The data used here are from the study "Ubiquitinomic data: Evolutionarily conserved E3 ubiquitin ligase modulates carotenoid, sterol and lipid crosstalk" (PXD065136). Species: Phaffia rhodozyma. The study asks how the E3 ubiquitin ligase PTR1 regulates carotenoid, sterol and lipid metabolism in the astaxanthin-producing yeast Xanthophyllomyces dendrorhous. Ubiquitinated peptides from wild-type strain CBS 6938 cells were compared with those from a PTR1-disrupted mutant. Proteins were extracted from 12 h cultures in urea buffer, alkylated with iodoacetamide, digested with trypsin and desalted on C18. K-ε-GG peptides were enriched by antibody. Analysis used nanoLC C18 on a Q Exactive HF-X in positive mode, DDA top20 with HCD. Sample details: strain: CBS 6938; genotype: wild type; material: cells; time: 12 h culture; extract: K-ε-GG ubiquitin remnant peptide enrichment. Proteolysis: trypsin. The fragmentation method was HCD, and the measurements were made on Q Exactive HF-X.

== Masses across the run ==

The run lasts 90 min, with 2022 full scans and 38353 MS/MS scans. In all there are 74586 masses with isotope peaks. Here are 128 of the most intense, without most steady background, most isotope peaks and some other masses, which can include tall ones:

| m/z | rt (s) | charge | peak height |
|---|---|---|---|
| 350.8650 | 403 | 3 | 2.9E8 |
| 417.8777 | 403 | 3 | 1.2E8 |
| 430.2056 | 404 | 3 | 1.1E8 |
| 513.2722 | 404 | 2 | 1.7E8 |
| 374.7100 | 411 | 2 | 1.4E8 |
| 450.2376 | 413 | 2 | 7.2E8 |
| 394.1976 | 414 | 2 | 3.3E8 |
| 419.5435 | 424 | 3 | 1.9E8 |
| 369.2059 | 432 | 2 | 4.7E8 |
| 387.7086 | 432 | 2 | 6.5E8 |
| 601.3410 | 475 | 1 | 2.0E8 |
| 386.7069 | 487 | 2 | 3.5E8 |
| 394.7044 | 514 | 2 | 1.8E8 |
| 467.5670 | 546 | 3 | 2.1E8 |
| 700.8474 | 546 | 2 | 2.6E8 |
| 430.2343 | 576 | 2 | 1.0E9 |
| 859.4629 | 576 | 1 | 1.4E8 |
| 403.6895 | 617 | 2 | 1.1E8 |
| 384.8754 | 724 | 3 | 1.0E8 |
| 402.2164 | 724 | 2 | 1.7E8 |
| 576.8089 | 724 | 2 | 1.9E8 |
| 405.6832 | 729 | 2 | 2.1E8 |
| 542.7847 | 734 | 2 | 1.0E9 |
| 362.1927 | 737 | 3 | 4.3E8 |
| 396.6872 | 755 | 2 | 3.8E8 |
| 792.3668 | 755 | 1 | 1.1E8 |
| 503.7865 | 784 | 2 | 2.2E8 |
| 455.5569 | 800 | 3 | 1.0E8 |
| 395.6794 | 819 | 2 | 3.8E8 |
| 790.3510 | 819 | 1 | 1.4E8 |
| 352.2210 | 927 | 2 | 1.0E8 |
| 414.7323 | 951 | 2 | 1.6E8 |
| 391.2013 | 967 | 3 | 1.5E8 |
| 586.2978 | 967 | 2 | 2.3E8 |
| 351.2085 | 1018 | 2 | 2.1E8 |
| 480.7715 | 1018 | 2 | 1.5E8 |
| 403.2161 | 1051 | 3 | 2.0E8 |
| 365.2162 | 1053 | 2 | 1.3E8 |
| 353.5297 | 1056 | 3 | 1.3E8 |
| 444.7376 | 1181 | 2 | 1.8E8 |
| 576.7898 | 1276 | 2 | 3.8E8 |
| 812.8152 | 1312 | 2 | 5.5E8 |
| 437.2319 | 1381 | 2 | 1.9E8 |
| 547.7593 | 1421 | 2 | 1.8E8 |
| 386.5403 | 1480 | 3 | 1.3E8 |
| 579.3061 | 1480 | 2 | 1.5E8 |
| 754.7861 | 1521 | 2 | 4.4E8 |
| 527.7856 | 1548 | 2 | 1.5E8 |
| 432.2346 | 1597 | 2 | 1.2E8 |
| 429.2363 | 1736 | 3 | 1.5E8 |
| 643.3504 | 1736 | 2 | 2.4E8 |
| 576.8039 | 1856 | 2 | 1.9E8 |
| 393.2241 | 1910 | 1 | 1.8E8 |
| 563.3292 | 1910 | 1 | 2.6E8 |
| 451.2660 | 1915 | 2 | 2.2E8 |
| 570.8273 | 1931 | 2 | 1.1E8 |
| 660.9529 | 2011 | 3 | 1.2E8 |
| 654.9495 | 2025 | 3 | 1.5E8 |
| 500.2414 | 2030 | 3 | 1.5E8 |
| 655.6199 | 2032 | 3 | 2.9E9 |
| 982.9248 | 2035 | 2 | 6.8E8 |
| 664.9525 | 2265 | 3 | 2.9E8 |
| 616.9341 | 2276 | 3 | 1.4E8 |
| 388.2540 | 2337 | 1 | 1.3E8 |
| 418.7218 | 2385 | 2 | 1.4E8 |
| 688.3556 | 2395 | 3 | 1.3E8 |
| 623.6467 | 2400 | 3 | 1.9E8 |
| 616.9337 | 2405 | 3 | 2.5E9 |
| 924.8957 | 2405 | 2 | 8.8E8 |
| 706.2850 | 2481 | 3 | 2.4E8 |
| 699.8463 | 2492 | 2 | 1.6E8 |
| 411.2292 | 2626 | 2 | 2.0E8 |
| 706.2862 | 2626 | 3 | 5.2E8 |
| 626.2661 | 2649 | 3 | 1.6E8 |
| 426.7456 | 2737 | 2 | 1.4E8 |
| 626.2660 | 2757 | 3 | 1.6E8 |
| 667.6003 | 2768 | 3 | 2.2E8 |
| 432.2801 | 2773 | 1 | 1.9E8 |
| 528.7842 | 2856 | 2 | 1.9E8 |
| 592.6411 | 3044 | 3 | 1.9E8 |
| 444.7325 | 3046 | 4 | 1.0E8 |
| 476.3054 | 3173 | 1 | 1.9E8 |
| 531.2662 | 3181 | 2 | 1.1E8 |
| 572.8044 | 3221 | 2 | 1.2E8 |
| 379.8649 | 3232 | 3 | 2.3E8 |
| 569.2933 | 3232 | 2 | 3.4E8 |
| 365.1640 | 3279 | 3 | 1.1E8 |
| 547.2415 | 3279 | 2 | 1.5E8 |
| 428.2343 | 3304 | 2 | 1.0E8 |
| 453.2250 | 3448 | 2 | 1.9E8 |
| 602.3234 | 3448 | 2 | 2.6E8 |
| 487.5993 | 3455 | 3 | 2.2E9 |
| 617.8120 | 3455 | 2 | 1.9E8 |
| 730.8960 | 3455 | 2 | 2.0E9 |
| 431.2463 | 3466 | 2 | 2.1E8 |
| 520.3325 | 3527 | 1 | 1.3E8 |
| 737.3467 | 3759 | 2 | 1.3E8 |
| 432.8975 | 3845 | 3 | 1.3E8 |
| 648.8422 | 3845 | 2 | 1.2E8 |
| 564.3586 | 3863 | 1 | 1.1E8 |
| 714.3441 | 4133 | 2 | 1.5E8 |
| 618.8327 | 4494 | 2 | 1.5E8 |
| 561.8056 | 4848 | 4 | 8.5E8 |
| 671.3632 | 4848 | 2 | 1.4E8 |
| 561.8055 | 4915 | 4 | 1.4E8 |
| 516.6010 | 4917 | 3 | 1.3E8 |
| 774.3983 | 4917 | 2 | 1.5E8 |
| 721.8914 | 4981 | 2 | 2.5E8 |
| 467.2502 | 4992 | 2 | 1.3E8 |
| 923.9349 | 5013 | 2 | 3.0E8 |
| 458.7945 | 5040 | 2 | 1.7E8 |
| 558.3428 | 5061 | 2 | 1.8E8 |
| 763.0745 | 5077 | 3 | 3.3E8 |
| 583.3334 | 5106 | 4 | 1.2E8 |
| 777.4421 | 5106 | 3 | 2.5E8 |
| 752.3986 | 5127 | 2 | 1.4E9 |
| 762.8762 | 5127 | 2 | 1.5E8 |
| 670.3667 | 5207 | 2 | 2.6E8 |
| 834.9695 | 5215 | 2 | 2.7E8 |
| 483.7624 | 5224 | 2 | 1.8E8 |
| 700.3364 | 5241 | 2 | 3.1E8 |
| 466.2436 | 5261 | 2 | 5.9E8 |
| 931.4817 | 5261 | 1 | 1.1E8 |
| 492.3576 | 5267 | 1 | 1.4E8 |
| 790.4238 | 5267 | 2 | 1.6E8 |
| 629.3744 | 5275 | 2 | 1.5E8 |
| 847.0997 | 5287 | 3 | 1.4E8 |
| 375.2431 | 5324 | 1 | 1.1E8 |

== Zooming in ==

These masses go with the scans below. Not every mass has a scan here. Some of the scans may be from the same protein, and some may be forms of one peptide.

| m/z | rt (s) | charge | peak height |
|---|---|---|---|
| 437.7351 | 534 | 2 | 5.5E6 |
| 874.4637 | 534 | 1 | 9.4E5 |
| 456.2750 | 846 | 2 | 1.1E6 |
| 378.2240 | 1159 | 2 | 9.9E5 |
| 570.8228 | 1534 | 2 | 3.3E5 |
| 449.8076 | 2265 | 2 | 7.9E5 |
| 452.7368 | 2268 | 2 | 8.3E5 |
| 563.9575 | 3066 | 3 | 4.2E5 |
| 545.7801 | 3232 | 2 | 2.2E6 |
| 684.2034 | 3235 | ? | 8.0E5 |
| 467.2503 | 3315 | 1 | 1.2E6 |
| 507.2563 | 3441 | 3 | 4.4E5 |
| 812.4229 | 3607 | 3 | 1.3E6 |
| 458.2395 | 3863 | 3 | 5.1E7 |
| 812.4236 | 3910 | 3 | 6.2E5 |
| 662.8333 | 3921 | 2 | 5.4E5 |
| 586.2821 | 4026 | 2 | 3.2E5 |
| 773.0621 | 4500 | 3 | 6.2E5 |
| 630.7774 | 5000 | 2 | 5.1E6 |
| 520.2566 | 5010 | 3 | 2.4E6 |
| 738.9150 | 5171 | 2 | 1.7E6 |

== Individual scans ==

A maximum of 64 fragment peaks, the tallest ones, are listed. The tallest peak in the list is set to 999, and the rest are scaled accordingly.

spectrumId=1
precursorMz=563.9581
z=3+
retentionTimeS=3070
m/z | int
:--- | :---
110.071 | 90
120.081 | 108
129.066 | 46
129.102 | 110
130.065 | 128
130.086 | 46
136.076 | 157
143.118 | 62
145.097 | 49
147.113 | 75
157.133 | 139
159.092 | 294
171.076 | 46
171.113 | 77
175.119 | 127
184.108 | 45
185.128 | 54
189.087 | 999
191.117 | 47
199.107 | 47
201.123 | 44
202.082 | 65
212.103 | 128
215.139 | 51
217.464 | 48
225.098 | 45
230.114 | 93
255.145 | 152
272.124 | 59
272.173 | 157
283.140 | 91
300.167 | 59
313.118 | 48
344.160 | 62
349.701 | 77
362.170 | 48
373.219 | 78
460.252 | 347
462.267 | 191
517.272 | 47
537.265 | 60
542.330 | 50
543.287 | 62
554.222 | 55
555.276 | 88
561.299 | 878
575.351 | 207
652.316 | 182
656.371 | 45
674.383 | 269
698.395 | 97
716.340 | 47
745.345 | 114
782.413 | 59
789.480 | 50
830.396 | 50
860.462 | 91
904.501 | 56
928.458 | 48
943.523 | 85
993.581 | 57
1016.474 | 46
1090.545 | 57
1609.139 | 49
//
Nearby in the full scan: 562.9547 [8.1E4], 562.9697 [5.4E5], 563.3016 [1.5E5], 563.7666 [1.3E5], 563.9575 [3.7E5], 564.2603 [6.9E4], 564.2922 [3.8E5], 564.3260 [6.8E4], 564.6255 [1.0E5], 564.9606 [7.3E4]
Match: AGTAGK(+114.04)TEWLTSTPR
Probability: 0.99
Lower-ranked matches: none in contention
Protein: Protein kinase sch9 (A0A0F7SGV1, Phaffia rhodozyma)
Matched peaks: {"b2": 129.066, "imm(W)": 159.092, "internal TS-H2O": 171.076, "internal TP-CO": 171.113, "y1": 175.119, "internal TS": 189.087, "internal TP": 199.107, "b3-H2O": 212.103, "internal LT": 215.139, "b3": 230.114, "y2-NH3": 255.145, "y2": 272.173, "b4-H2O": 283.140, "internal GK(+114.04)": 300.167, "y3": 373.219, "y4": 460.252, "y9-NH3 2+": 537.265, "y5-H2O": 543.287, "y5": 561.299, "y6-H2O": 656.371, "y6": 674.383, "b8": 830.396, "y7": 860.462, "b9": 1016.474, "y9": 1090.545}

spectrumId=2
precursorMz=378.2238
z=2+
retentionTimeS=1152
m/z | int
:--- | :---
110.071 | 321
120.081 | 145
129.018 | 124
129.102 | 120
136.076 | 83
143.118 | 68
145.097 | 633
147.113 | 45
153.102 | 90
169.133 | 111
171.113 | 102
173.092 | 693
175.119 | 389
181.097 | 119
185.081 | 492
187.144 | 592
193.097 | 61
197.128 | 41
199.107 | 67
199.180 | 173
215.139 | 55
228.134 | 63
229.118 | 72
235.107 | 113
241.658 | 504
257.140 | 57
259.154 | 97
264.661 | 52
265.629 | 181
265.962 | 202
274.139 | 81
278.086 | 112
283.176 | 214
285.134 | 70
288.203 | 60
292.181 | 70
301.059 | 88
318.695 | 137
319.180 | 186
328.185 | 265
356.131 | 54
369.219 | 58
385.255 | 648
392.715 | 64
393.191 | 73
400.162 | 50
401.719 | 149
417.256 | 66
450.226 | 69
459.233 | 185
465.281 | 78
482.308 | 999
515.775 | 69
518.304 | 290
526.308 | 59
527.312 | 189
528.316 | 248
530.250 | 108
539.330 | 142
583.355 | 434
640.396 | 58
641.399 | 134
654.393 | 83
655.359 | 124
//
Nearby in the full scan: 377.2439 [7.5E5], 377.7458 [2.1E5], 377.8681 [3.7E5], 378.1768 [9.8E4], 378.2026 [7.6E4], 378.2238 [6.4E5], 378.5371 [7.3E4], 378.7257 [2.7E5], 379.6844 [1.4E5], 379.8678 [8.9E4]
Match: TATPPLR
Probability: 0.99
Lower-ranked matches: none in contention
Protein: Protein kinase sch9 (A0A0F7SGV1, Phaffia rhodozyma)
Matched peaks: {"a2": 145.097, "internal TP-CO": 171.113, "b2": 173.092, "y1": 175.119, "internal TP-H2O": 181.097, "internal TP": 199.107, "y4 2+": 241.658, "b3": 274.139, "y5-H2O 2+": 283.176, "y2": 288.203, "y5 2+": 292.181, "y6-H2O 2+": 318.695, "p-H2O 2+": 369.219, "y3": 385.255, "y4-NH3": 465.281, "y4": 482.308, "y5": 583.355, "y6": 654.393}

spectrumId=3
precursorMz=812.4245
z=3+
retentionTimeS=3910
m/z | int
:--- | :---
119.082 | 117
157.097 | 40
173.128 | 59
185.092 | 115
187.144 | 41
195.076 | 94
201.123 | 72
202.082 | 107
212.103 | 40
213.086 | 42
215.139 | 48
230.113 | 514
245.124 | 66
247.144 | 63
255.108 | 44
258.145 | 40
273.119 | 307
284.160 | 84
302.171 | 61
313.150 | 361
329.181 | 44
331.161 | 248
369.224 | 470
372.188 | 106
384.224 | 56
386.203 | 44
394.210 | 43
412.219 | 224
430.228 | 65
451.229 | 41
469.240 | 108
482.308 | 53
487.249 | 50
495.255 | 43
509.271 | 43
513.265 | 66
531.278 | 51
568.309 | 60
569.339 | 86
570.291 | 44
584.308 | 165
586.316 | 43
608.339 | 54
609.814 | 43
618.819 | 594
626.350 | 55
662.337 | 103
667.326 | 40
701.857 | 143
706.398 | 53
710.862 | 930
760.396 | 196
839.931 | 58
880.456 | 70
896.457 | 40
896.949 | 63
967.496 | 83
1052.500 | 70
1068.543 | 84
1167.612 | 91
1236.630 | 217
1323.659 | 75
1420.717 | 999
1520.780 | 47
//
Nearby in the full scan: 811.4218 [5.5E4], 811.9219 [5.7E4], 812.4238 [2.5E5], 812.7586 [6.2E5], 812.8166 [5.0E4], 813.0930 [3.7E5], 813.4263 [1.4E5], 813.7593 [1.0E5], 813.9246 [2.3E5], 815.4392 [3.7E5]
Match: TQTVTLNSAVPSPATSSSHSLPPR
Probability: 0.99
Lower-ranked matches: none in contention
Protein: NADH-dehydrogenase (Ubiquinone) (A0A0F7SRV2, Phaffia rhodozyma)
Matched peaks: {"internal PS-CO": 157.097, "internal TV-CO": 173.128, "internal PS": 185.092, "internal TL-CO": 187.144, "internal TV": 201.123, "internal NS": 202.082, "b2-H2O": 212.103, "b2-NH3": 213.086, "internal TL": 215.139, "b2": 230.113, "internal NSA-H2O": 255.108, "internal SAV": 258.145, "internal NSA": 273.119, "internal VPS": 284.160, "internal TVT": 302.171, "b3-H2O": 313.150, "internal QTV": 329.181, "b3": 331.161, "y3": 369.224, "internal NSAV": 372.188, "internal LNSA": 386.203, "b4-H2O": 412.219, "b4": 430.228, "y4": 482.308, "b5-H2O": 513.265, "b5": 531.278, "y5": 569.339, "y11 2+": 570.291, "y12-H2O 2+": 609.814, "y12 2+": 618.819, "b6-H2O": 626.350, "y13 2+": 662.337, "y14-H2O 2+": 701.857, "y6": 706.398, "y14 2+": 710.862, "y15 2+": 760.396, "y8": 880.456, "y18 2+": 896.457, "y9": 967.496, "y10": 1068.543, "y23 2+": 1167.612, "y12": 1236.630, "y13": 1323.659, "y14": 1420.717}

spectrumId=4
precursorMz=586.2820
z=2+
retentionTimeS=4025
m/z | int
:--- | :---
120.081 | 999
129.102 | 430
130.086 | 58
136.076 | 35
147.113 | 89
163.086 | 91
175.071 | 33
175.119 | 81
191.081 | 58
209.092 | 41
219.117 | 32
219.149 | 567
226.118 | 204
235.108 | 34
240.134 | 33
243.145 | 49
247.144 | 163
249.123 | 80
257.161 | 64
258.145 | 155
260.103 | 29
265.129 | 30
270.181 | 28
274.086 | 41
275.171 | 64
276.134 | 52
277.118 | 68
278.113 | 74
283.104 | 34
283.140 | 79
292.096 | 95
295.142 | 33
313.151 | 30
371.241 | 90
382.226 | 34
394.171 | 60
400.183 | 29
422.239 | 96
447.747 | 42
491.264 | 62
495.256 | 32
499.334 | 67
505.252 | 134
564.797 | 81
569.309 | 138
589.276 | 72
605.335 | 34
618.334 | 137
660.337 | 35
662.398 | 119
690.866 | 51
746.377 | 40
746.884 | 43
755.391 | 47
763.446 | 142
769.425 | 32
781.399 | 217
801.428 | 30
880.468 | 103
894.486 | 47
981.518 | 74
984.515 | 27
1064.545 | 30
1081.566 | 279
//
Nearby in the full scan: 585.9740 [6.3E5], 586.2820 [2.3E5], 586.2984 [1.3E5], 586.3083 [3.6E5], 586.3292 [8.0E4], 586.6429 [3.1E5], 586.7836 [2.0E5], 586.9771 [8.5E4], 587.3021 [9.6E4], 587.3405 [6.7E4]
Match: GSM(+15.99)VYLGSWR
Probability: 0.90
Lower-ranked matches: none in contention
Protein: NADH-dehydrogenase (Ubiquinone) (A0A0F7SRV2, Phaffia rhodozyma)
Matched peaks: {"imm(Y)": 136.076, "y1": 175.119, "b3-H2O": 274.086, "b3": 292.096, "y4": 505.252, "y5": 618.334, "b7-CH4SO": 660.337, "y6": 781.399, "y7": 880.468}

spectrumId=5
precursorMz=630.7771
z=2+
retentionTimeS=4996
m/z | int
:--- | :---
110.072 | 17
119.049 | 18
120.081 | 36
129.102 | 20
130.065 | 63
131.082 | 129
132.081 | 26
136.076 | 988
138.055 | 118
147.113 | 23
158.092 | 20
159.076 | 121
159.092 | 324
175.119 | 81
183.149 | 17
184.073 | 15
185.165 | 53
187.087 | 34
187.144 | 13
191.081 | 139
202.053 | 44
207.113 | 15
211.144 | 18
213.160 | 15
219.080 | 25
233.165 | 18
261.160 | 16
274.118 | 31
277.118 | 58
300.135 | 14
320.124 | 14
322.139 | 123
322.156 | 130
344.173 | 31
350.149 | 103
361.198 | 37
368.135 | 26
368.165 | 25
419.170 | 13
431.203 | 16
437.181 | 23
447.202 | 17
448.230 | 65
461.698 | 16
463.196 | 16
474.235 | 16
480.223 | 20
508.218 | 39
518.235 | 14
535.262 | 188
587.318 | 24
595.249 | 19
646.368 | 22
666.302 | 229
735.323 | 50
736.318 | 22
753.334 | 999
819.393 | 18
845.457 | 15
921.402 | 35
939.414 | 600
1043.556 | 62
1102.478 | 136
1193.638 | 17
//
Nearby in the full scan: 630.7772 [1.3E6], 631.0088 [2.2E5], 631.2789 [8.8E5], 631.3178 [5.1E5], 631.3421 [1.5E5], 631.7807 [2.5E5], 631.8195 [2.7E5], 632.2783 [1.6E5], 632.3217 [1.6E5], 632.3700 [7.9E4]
Match: SAYWSMSSWR
Probability: 0.99
Lower-ranked matches: none in contention
Protein: NADH-dehydrogenase (Ubiquinone) (A0A0F7SRV2, Phaffia rhodozyma)
Matched peaks: {"a2": 131.082, "imm(Y)": 136.076, "y1-NH3": 158.092, "b2": 159.076, "imm(W)": 159.092, "y1": 175.119, "internal SM": 219.080, "internal WS": 274.118, "b3": 322.139, "internal YW-CO": 322.156, "y2-NH3": 344.173, "internal YW": 350.149, "y2": 361.198, "y6-H2O 2+": 368.165, "internal YWS-H2O": 419.170, "y3-NH3": 431.203, "internal YWS": 437.181, "y3": 448.230, "y7-NH3 2+": 461.698, "a4": 480.223, "b4": 508.218, "y4-NH3": 518.235, "y4": 535.262, "b5": 595.249, "y5": 666.302, "y6-H2O": 735.323, "y6": 753.334, "y7-H2O": 921.402, "y7": 939.414, "y8": 1102.478}

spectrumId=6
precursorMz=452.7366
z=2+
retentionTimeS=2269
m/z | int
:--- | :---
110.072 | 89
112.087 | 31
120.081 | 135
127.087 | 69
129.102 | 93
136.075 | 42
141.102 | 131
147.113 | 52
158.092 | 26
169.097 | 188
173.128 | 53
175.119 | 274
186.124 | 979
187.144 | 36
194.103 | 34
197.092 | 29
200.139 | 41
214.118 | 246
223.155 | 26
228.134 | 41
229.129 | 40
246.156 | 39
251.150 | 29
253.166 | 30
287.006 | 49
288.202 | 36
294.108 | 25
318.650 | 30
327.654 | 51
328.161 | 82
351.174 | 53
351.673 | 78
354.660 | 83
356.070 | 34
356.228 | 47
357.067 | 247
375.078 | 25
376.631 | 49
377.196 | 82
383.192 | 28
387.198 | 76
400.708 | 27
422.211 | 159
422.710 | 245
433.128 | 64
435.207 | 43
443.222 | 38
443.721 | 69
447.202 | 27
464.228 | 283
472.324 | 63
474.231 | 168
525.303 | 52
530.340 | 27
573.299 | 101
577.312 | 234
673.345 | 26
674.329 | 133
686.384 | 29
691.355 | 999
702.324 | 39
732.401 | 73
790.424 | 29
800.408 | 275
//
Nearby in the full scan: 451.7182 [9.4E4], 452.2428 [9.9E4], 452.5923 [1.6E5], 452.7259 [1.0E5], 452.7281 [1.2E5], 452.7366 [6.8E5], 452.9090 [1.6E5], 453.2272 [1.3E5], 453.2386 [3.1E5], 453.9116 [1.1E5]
Match: NVNLSMAR
Probability: 0.99
Lower-ranked matches: none in contention
Protein: NADH-dehydrogenase (Ubiquinone) (A0A0F7SRV2, Phaffia rhodozyma)
Matched peaks: {"imm(R-NH3)": 112.087, "y1-NH3": 158.092, "y1": 175.119, "a2": 186.124, "b2-NH3": 197.092, "internal NL-CO": 200.139, "b2": 214.118, "internal NL": 228.134, "y2-NH3": 229.129, "y2": 246.156, "b3": 328.161, "y3": 377.196, "y7-NH3 2+": 387.198, "y4-NH3": 447.202, "y4": 464.228, "y5": 577.312, "y6-H2O": 673.345, "y6-NH3": 674.329, "y6": 691.355, "y7": 790.424}

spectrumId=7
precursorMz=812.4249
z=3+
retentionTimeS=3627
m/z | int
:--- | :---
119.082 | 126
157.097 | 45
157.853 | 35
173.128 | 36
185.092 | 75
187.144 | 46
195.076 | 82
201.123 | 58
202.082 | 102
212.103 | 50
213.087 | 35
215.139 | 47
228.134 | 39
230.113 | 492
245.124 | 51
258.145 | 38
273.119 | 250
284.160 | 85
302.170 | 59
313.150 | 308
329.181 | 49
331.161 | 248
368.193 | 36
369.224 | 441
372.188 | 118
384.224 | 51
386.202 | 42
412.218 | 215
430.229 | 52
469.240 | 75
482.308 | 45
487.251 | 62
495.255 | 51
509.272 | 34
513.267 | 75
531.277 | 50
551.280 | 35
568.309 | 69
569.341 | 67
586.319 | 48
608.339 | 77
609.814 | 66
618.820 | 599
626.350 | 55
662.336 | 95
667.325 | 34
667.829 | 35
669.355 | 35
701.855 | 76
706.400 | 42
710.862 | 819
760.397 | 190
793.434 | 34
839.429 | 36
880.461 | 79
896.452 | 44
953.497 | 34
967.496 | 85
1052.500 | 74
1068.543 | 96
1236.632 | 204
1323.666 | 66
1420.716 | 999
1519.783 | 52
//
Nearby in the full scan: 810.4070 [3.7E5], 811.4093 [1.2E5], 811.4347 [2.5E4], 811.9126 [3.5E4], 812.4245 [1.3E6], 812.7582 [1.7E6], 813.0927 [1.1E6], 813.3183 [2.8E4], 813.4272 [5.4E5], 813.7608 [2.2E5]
Same precursor as scan 3, but 5 min earlier. The peaks in common include that scan's y12, y12 2+, y13, y13 2+, y14, y14 2+, y15 2+ and y18 2+.
Match: TQTVTLNSAVPSPATSSSHSLPPR
Probability: 0.99
Lower-ranked matches: none in contention
Protein: NADH-dehydrogenase (Ubiquinone) (A0A0F7SRV2, Phaffia rhodozyma)
Matched peaks: {"internal PS-CO": 157.097, "internal TV-CO": 173.128, "internal PS": 185.092, "internal TL-CO": 187.144, "internal TV": 201.123, "internal NS": 202.082, "b2-H2O": 212.103, "b2-NH3": 213.087, "internal TL": 215.139, "internal LN": 228.134, "b2": 230.113, "internal SAV": 258.145, "internal NSA": 273.119, "internal VPS": 284.160, "internal TVT": 302.170, "b3-H2O": 313.150, "internal QTV": 329.181, "b3": 331.161, "y3": 369.224, "internal NSAV": 372.188, "internal LNSA": 386.202, "b4-H2O": 412.218, "b4": 430.229, "y4": 482.308, "b5-H2O": 513.267, "b5": 531.277, "y5": 569.341, "y12-H2O 2+": 609.814, "y12 2+": 618.820, "b6-H2O": 626.350, "y13 2+": 662.336, "y14-H2O 2+": 701.855, "y6": 706.400, "y14 2+": 710.862, "y15 2+": 760.397, "y7": 793.434, "y17 2+": 839.429, "y8": 880.461, "y18 2+": 896.452, "y9": 967.496, "y10": 1068.543, "y12": 1236.632, "y13": 1323.666, "y14": 1420.716, "y15": 1519.783}

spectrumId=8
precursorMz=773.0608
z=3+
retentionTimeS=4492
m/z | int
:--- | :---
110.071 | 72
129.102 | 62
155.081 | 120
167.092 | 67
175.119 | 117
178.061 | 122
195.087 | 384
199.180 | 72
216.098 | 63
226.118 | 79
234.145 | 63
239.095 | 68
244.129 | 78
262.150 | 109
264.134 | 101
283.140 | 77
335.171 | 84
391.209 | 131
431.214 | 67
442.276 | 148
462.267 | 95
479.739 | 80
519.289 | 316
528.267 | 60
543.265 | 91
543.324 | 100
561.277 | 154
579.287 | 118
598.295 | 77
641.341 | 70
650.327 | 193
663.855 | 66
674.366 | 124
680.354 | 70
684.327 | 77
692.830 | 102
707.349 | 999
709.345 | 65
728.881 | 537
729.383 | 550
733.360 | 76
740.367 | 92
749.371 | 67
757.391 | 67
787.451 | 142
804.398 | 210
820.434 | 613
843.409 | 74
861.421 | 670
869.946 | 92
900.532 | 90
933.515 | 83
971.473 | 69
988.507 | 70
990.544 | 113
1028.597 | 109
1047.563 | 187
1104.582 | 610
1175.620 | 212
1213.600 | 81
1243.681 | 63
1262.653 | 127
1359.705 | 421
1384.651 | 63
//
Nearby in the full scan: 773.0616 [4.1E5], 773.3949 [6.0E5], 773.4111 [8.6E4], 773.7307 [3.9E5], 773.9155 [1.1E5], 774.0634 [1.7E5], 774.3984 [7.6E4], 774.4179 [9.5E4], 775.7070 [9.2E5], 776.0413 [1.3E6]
Match: GHPVSTPGAGPPSAGGGLLGMGSISR
Probability: 0.99
Lower-ranked matches: none in contention
Protein: Protein kinase sch9 (A0A0F7SGV1, Phaffia rhodozyma)
Matched peaks: {"imm(H)": 110.071, "internal PG": 155.081, "a2": 167.092, "y1": 175.119, "b2": 195.087, "internal SAG": 216.098, "internal PGA": 226.118, "y2": 262.150, "internal PGAG": 283.140, "b4": 391.209, "b10 2+": 431.214, "y4": 462.267, "b11 2+": 479.739, "y5": 519.289, "b12 2+": 528.267, "b6-H2O": 561.277, "b6": 579.287, "b14-H2O 2+": 598.295, "y6": 650.327, "y15 2+": 680.354, "b17 2+": 692.830, "y7": 707.349, "y16 2+": 728.881, "y16 2+ isotope": 729.383, "b8": 733.360, "b18-H2O 2+": 740.367, "b18 2+": 749.371, "y17 2+": 757.391, "b9": 804.398, "y8": 820.434, "b10-H2O": 843.409, "b10": 861.421, "y20 2+": 869.946, "y9": 933.515, "y10": 990.544, "y11": 1047.563, "y12": 1104.582, "y13": 1175.620, "b14": 1213.600, "y14": 1262.653, "y15": 1359.705, "b17": 1384.651}

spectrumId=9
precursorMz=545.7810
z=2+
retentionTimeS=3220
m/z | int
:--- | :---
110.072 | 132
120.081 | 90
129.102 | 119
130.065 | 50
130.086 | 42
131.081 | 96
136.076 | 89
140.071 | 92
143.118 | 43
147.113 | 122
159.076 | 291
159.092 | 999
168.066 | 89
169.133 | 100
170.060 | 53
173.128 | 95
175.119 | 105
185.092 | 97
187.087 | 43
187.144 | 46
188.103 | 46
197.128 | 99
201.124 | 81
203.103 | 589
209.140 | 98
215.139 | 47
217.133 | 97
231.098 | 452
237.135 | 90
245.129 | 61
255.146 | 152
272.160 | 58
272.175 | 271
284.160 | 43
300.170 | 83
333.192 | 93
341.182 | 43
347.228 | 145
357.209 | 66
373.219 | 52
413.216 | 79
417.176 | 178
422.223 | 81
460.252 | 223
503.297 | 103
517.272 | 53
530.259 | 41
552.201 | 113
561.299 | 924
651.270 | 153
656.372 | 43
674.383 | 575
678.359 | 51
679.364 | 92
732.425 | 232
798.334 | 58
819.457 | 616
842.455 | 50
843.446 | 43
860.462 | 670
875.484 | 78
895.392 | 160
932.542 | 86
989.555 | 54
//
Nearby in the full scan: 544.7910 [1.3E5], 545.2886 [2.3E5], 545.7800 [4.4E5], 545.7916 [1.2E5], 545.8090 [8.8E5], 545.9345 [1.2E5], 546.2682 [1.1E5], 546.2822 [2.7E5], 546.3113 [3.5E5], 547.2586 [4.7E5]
Against scan 1, the neutral mass is about 599.31 Da lighter. Shared peaks include scan 1's y1, y2, y3, y4, y5, y6 and y7. Shifted by that mass: scan 1's b8 to 231.098 (b2 here), b9 to 417.176 (b3 here).
Match: TEWLTSTPR
Probability: 0.99
Lower-ranked matches: none in contention
Protein: Protein kinase sch9 (A0A0F7SGV1, Phaffia rhodozyma)
Matched peaks: {"imm(W)": 159.092, "y1": 175.119, "internal LT-CO": 187.144, "internal LT-H2O": 197.128, "a2": 203.103, "internal LT": 215.139, "b2": 231.098, "y2-NH3": 255.146, "y2": 272.175, "internal WL": 300.170, "y3": 373.219, "b3": 417.176, "y7-NH3 2+": 422.223, "y4": 460.252, "b4": 530.259, "y5": 561.299, "y6-H2O": 656.372, "y6": 674.383, "y7-H2O": 842.455, "y7": 860.462}
Probable co-eluting peptide: TGLSGNTLSLK, charge 2, m/z 545.81; its peaks: y1 147.113, b2 159.076, b3 272.160, y3 347.228, y7 732.425, y8 819.457, y9 932.542

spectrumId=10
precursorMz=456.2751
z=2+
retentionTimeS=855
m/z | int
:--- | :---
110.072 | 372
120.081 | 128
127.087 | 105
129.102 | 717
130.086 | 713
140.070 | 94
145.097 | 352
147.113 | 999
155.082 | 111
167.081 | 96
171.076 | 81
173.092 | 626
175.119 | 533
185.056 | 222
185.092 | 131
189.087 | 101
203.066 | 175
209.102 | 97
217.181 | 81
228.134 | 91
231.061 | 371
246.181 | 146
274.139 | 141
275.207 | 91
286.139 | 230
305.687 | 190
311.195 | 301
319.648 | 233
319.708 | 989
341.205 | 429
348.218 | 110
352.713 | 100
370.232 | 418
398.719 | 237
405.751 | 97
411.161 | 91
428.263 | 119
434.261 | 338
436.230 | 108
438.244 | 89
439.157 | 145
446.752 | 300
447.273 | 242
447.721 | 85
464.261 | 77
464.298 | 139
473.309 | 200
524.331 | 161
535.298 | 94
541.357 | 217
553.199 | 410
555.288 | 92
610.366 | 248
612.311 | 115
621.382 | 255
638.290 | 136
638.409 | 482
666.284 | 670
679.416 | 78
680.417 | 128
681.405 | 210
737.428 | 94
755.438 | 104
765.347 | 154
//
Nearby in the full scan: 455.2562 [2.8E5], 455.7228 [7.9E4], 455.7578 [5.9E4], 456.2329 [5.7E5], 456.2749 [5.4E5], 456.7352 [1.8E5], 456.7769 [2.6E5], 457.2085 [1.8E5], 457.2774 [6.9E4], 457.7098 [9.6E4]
Against scan 2, this peptide measures about 156.10 Da heavier. Recurring here: that scan's b2, b3 and y1. Shifted by that mass, divided by the ion's charge: that scan's y3 to 541.357 (y4 here), y4 to 638.409 (y5 here), y4 2+ to 319.708 (y5 2+ here), y5 2+ to 370.232 (y6 2+ here).
Match: TATPPLRR
Probability: 0.80
Lower-ranked matches: none in contention
Protein: Protein kinase sch9 (A0A0F7SGV1, Phaffia rhodozyma), if the peptide is right
Matched peaks: {"a2": 145.097, "b2-H2O": 155.082, "b2": 173.092, "y1": 175.119, "b3": 274.139, "y5-NH3 2+": 311.195, "y5 2+": 319.708, "y6 2+": 370.232, "y7 2+": 405.751, "p-H2O 2+": 447.273, "internal PPLR": 464.298, "y4-NH3": 524.331, "y4": 541.357, "y5-NH3": 621.382, "y5": 638.409, "b7": 737.428}
Probable co-eluting peptide: DDAHNLVK, charge 2, m/z 456.23; its peaks: y1 147.113, b2 231.061, y2 246.181, b4 439.157, y4 473.309, b5 553.199, y5 610.366, b6 666.284, y6 681.405, b7 765.347

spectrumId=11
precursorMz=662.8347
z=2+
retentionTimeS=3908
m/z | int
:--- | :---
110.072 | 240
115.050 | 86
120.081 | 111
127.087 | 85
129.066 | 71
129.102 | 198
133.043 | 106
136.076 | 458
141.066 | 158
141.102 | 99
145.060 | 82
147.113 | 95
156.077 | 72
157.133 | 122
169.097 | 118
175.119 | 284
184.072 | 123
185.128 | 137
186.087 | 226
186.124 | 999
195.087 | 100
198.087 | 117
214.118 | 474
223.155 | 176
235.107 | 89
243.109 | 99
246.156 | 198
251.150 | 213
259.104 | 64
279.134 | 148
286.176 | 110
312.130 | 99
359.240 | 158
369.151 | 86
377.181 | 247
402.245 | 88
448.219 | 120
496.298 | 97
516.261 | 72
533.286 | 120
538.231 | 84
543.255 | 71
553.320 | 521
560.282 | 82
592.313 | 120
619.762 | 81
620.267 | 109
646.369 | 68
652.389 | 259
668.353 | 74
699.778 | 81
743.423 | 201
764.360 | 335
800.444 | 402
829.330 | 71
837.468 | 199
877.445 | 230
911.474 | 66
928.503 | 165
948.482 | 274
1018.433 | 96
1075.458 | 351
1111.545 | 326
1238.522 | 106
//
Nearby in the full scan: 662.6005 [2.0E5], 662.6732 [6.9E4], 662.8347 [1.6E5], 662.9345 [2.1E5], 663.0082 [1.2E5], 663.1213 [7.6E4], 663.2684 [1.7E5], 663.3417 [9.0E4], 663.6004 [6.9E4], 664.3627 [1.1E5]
Match: NVYAIGDNSMIK
Probability: 0.99
Lower-ranked matches: none in contention
Protein: NADH-dehydrogenase (Ubiquinone) (A0A0F7SRV2, Phaffia rhodozyma)
Matched peaks: {"y1-H2O": 129.102, "imm(Y)": 136.076, "y1": 147.113, "a2": 186.124, "b2": 214.118, "b3": 377.181, "b4": 448.219, "y5": 592.313, "y7": 764.360, "y8": 877.445, "y9": 948.482, "y10": 1111.545}

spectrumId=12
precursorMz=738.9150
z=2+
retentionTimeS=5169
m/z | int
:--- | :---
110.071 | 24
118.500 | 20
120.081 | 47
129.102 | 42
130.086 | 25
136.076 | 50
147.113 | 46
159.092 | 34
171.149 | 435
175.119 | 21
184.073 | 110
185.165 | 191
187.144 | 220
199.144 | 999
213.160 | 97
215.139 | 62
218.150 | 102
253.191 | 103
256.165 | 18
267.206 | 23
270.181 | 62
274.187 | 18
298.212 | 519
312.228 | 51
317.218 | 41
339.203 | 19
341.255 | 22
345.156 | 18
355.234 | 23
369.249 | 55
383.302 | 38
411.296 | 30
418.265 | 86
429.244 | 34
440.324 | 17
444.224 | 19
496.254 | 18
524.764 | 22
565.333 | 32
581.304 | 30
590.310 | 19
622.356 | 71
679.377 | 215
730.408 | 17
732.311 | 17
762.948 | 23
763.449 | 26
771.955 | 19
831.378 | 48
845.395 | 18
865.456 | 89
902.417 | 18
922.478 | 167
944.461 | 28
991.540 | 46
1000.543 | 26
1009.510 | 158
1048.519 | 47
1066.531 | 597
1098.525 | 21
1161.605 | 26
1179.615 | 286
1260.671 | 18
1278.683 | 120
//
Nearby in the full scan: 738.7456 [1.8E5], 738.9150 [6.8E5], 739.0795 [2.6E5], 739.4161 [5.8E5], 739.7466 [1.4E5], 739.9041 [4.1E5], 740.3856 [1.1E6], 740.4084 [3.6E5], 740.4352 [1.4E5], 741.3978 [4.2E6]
Match: VVVLGSGWGGFTVAK
Probability: 0.99
Lower-ranked matches: none in contention
Protein: NADH-dehydrogenase (Ubiquinone) (A0A0F7SRV2, Phaffia rhodozyma)
Matched peaks: {"imm(F)": 120.081, "y1-H2O": 129.102, "y1-NH3": 130.086, "y1": 147.113, "imm(W)": 159.092, "a2": 171.149, "internal VL-CO": 185.165, "b2": 199.144, "internal VL": 213.160, "y2": 218.150, "internal VLG": 270.181, "b3": 298.212, "internal VVL": 312.228, "y3": 317.218, "internal VVLG": 369.249, "a4": 383.302, "b4": 411.296, "y4": 418.265, "y10-H2O 2+": 496.254, "y11-H2O 2+": 524.764, "y5": 565.333, "y12-H2O 2+": 581.304, "y12 2+": 590.310, "y6": 622.356, "y7": 679.377, "y8": 865.456, "y9": 922.478, "y10": 1009.510, "y11-H2O": 1048.519, "y11": 1066.531, "y12-H2O": 1161.605, "y12": 1179.615, "y13-H2O": 1260.671, "y13": 1278.683}

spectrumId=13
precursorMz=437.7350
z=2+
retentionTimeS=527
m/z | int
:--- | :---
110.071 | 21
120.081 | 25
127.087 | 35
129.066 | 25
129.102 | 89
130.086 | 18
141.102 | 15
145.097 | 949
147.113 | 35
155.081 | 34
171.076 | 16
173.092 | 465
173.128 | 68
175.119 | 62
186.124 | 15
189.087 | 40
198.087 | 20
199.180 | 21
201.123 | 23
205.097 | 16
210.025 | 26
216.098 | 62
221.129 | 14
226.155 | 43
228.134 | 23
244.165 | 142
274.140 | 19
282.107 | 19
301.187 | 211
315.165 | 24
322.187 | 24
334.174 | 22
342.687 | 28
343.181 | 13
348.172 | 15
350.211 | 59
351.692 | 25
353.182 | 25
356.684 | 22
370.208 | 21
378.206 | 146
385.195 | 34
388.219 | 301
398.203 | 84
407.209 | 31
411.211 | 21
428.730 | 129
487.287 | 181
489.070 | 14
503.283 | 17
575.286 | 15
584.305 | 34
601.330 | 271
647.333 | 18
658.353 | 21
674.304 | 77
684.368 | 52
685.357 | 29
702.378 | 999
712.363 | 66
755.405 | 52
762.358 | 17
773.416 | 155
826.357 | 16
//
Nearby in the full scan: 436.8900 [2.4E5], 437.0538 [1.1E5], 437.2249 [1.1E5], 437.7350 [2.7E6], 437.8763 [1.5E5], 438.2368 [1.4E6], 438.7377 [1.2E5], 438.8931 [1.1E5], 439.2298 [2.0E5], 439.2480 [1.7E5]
Match: TATNVSGPK
Probability: 0.99
Lower-ranked matches: none in contention
Protein: NADH-dehydrogenase (Ubiquinone) (A0A0F7SRV2, Phaffia rhodozyma)
Matched peaks: {"y1-H2O": 129.102, "y1-NH3": 130.086, "a2": 145.097, "y1": 147.113, "b2-H2O": 155.081, "b2": 173.092, "internal TN-H2O": 198.087, "internal TN": 216.098, "y2-H2O": 226.155, "y2": 244.165, "b3": 274.140, "y3": 301.187, "internal TNV": 315.165, "y7-H2O 2+": 342.687, "y7-NH3 2+": 343.181, "y7 2+": 351.692, "y4-H2O": 370.208, "y8-H2O 2+": 378.206, "y4": 388.219, "p-H2O 2+": 428.730, "y5": 487.287, "y6-NH3": 584.305, "y6": 601.330, "y7-H2O": 684.368, "y7-NH3": 685.357, "y7": 702.378, "y8-H2O": 755.405, "y8": 773.416}

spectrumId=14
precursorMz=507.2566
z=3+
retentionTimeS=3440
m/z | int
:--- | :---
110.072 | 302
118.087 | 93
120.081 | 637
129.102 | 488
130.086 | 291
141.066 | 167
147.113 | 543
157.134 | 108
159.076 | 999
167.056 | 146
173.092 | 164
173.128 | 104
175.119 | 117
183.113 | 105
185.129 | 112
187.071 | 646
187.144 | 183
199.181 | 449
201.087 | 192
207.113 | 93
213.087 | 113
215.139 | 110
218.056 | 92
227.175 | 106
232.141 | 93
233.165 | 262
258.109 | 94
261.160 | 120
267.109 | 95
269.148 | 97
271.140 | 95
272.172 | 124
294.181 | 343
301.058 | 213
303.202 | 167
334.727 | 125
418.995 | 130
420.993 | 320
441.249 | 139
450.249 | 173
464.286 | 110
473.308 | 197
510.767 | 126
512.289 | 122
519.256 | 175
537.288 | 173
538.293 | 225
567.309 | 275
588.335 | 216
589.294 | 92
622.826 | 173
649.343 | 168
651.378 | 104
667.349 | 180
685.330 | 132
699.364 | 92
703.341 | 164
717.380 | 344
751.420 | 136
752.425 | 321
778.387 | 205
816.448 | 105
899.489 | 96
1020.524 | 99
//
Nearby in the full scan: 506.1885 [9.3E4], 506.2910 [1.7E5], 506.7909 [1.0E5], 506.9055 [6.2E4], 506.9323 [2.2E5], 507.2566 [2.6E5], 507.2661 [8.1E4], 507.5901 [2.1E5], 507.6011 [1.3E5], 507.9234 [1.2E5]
Match: DAAELK(+114.04)EHAFFK
Probability: 0.99
Lower-ranked matches: none in contention
Protein: Protein kinase sch9 (A0A0F7SGV1, Phaffia rhodozyma)
Matched peaks: {"imm(H)": 110.072, "imm(F)": 120.081, "y1-H2O": 129.102, "y1-NH3": 130.086, "y1": 147.113, "a2": 159.076, "internal AE-CO": 173.092, "b2": 187.071, "internal AE": 201.087, "b3": 258.109, "internal EH": 267.109, "y2": 294.181, "y3": 441.249, "y7 2+": 510.767, "y4": 512.289, "y8 2+": 567.309, "y9-H2O 2+": 622.826, "y5": 649.343, "y10 2+": 667.349, "y6": 778.387, "y7": 1020.524}

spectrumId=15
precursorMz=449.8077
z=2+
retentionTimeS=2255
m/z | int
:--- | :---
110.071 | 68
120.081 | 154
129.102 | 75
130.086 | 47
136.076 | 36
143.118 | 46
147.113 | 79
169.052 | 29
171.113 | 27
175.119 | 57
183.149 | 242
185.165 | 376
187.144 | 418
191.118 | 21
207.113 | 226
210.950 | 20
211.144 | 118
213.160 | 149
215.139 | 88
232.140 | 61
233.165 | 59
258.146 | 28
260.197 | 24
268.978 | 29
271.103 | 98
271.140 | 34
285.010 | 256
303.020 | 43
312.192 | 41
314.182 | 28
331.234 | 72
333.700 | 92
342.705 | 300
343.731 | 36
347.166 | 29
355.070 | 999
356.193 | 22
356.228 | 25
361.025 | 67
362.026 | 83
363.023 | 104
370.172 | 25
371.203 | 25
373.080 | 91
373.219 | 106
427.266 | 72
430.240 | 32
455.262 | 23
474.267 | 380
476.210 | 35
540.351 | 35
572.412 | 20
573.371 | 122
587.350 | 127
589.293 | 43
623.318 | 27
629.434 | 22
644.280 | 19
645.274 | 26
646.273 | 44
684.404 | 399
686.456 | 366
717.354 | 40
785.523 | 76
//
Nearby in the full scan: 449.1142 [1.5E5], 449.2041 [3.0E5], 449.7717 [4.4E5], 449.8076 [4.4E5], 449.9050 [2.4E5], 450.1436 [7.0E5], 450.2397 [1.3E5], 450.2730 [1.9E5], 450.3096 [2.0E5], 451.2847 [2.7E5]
Match: no peptide assigned

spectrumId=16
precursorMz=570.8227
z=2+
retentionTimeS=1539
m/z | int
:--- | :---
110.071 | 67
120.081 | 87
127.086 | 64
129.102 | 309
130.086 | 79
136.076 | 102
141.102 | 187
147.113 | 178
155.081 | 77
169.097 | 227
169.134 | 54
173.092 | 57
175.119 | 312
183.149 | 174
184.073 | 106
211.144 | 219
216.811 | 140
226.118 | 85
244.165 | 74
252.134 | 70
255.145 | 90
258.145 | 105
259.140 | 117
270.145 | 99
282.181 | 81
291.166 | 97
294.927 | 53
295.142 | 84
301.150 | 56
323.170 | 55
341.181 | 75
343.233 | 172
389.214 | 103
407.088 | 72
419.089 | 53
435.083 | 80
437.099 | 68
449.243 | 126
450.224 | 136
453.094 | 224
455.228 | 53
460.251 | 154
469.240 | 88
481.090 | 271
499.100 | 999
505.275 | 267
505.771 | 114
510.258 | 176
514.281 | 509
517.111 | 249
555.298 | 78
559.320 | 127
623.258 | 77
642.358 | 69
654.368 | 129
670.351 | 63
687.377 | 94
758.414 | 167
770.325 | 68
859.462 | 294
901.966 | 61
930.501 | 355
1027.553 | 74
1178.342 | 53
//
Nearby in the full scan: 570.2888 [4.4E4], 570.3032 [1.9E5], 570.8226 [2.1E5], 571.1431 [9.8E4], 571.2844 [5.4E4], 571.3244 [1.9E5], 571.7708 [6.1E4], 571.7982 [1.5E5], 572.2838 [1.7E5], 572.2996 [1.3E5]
Match: LPATAQVANQK
Probability: 0.99
Lower-ranked matches: none in contention
Protein: NADH-dehydrogenase (Ubiquinone) (A0A0F7SRV2, Phaffia rhodozyma)
Matched peaks: {"y1-H2O": 129.102, "y1-NH3": 130.086, "y1": 147.113, "a2": 183.149, "b2": 211.144, "internal PAT-H2O": 252.134, "y2-NH3": 258.145, "internal PAT": 270.145, "b3": 282.181, "internal TAQ": 301.150, "internal PATA": 341.181, "y3": 389.214, "y4": 460.251, "internal PATAQ": 469.240, "y10-H2O 2+": 505.275, "y10-NH3 2+": 505.771, "y10 2+": 514.281, "y5": 559.320, "y6-NH3": 670.351, "y6": 687.377, "y7": 758.414, "y8": 859.462, "y9": 930.501, "y10": 1027.553}

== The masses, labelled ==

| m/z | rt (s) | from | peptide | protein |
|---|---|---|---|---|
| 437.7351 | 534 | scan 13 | TATNVSGPK | NADH-dehydrogenase (Ubiquinone) (A0A0F7SRV2) |
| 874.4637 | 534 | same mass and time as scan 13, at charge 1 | TATNVSGPK | NADH-dehydrogenase (Ubiquinone) (A0A0F7SRV2) |
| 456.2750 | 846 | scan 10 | TATPPLRR (uncertain) | Protein kinase sch9 (A0A0F7SGV1), if the peptide is right |
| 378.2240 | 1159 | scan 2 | TATPPLR | Protein kinase sch9 (A0A0F7SGV1) |
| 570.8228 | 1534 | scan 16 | LPATAQVANQK | NADH-dehydrogenase (Ubiquinone) (A0A0F7SRV2) |
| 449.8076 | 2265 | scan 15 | no label | - |
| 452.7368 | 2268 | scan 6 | NVNLSMAR | NADH-dehydrogenase (Ubiquinone) (A0A0F7SRV2) |
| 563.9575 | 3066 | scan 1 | AGTAGK(+114.04)TEWLTSTPR | Protein kinase sch9 (A0A0F7SGV1) |
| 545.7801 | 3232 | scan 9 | TEWLTSTPR | Protein kinase sch9 (A0A0F7SGV1) |
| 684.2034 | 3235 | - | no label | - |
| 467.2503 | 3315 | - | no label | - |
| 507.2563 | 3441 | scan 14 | DAAELK(+114.04)EHAFFK | Protein kinase sch9 (A0A0F7SGV1) |
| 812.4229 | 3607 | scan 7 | TQTVTLNSAVPSPATSSSHSLPPR | NADH-dehydrogenase (Ubiquinone) (A0A0F7SRV2) |
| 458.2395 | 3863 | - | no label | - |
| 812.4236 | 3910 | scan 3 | TQTVTLNSAVPSPATSSSHSLPPR | NADH-dehydrogenase (Ubiquinone) (A0A0F7SRV2) |
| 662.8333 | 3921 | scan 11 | NVYAIGDNSMIK | NADH-dehydrogenase (Ubiquinone) (A0A0F7SRV2) |
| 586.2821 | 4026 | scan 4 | GSM(+15.99)VYLGSWR | NADH-dehydrogenase (Ubiquinone) (A0A0F7SRV2) |
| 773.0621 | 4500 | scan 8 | GHPVSTPGAGPPSAGGGLLGMGSISR | Protein kinase sch9 (A0A0F7SGV1) |
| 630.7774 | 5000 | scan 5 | SAYWSMSSWR | NADH-dehydrogenase (Ubiquinone) (A0A0F7SRV2) |
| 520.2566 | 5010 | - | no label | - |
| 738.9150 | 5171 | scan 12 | VVVLGSGWGGFTVAK | NADH-dehydrogenase (Ubiquinone) (A0A0F7SRV2) |

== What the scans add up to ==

- Scans 1, 2, 8, 9 and 14: 5 peptides of Protein kinase sch9 (A0A0F7SGV1, Phaffia rhodozyma). These scans cover residues 95-101, 213-238, 269-283 and 625-636 of its 797 residues. Scan 10 may belong here too.
- Scans 3, 4, 5, 6, 7, 11, 12, 13 and 16: 8 peptides of NADH-dehydrogenase (Ubiquinone) (A0A0F7SRV2, Phaffia rhodozyma). These scans cover residues 52-66, 112-119, 127-150, 376-387, 392-402, 428-437, 443-451 and 465-474 of its 496 residues.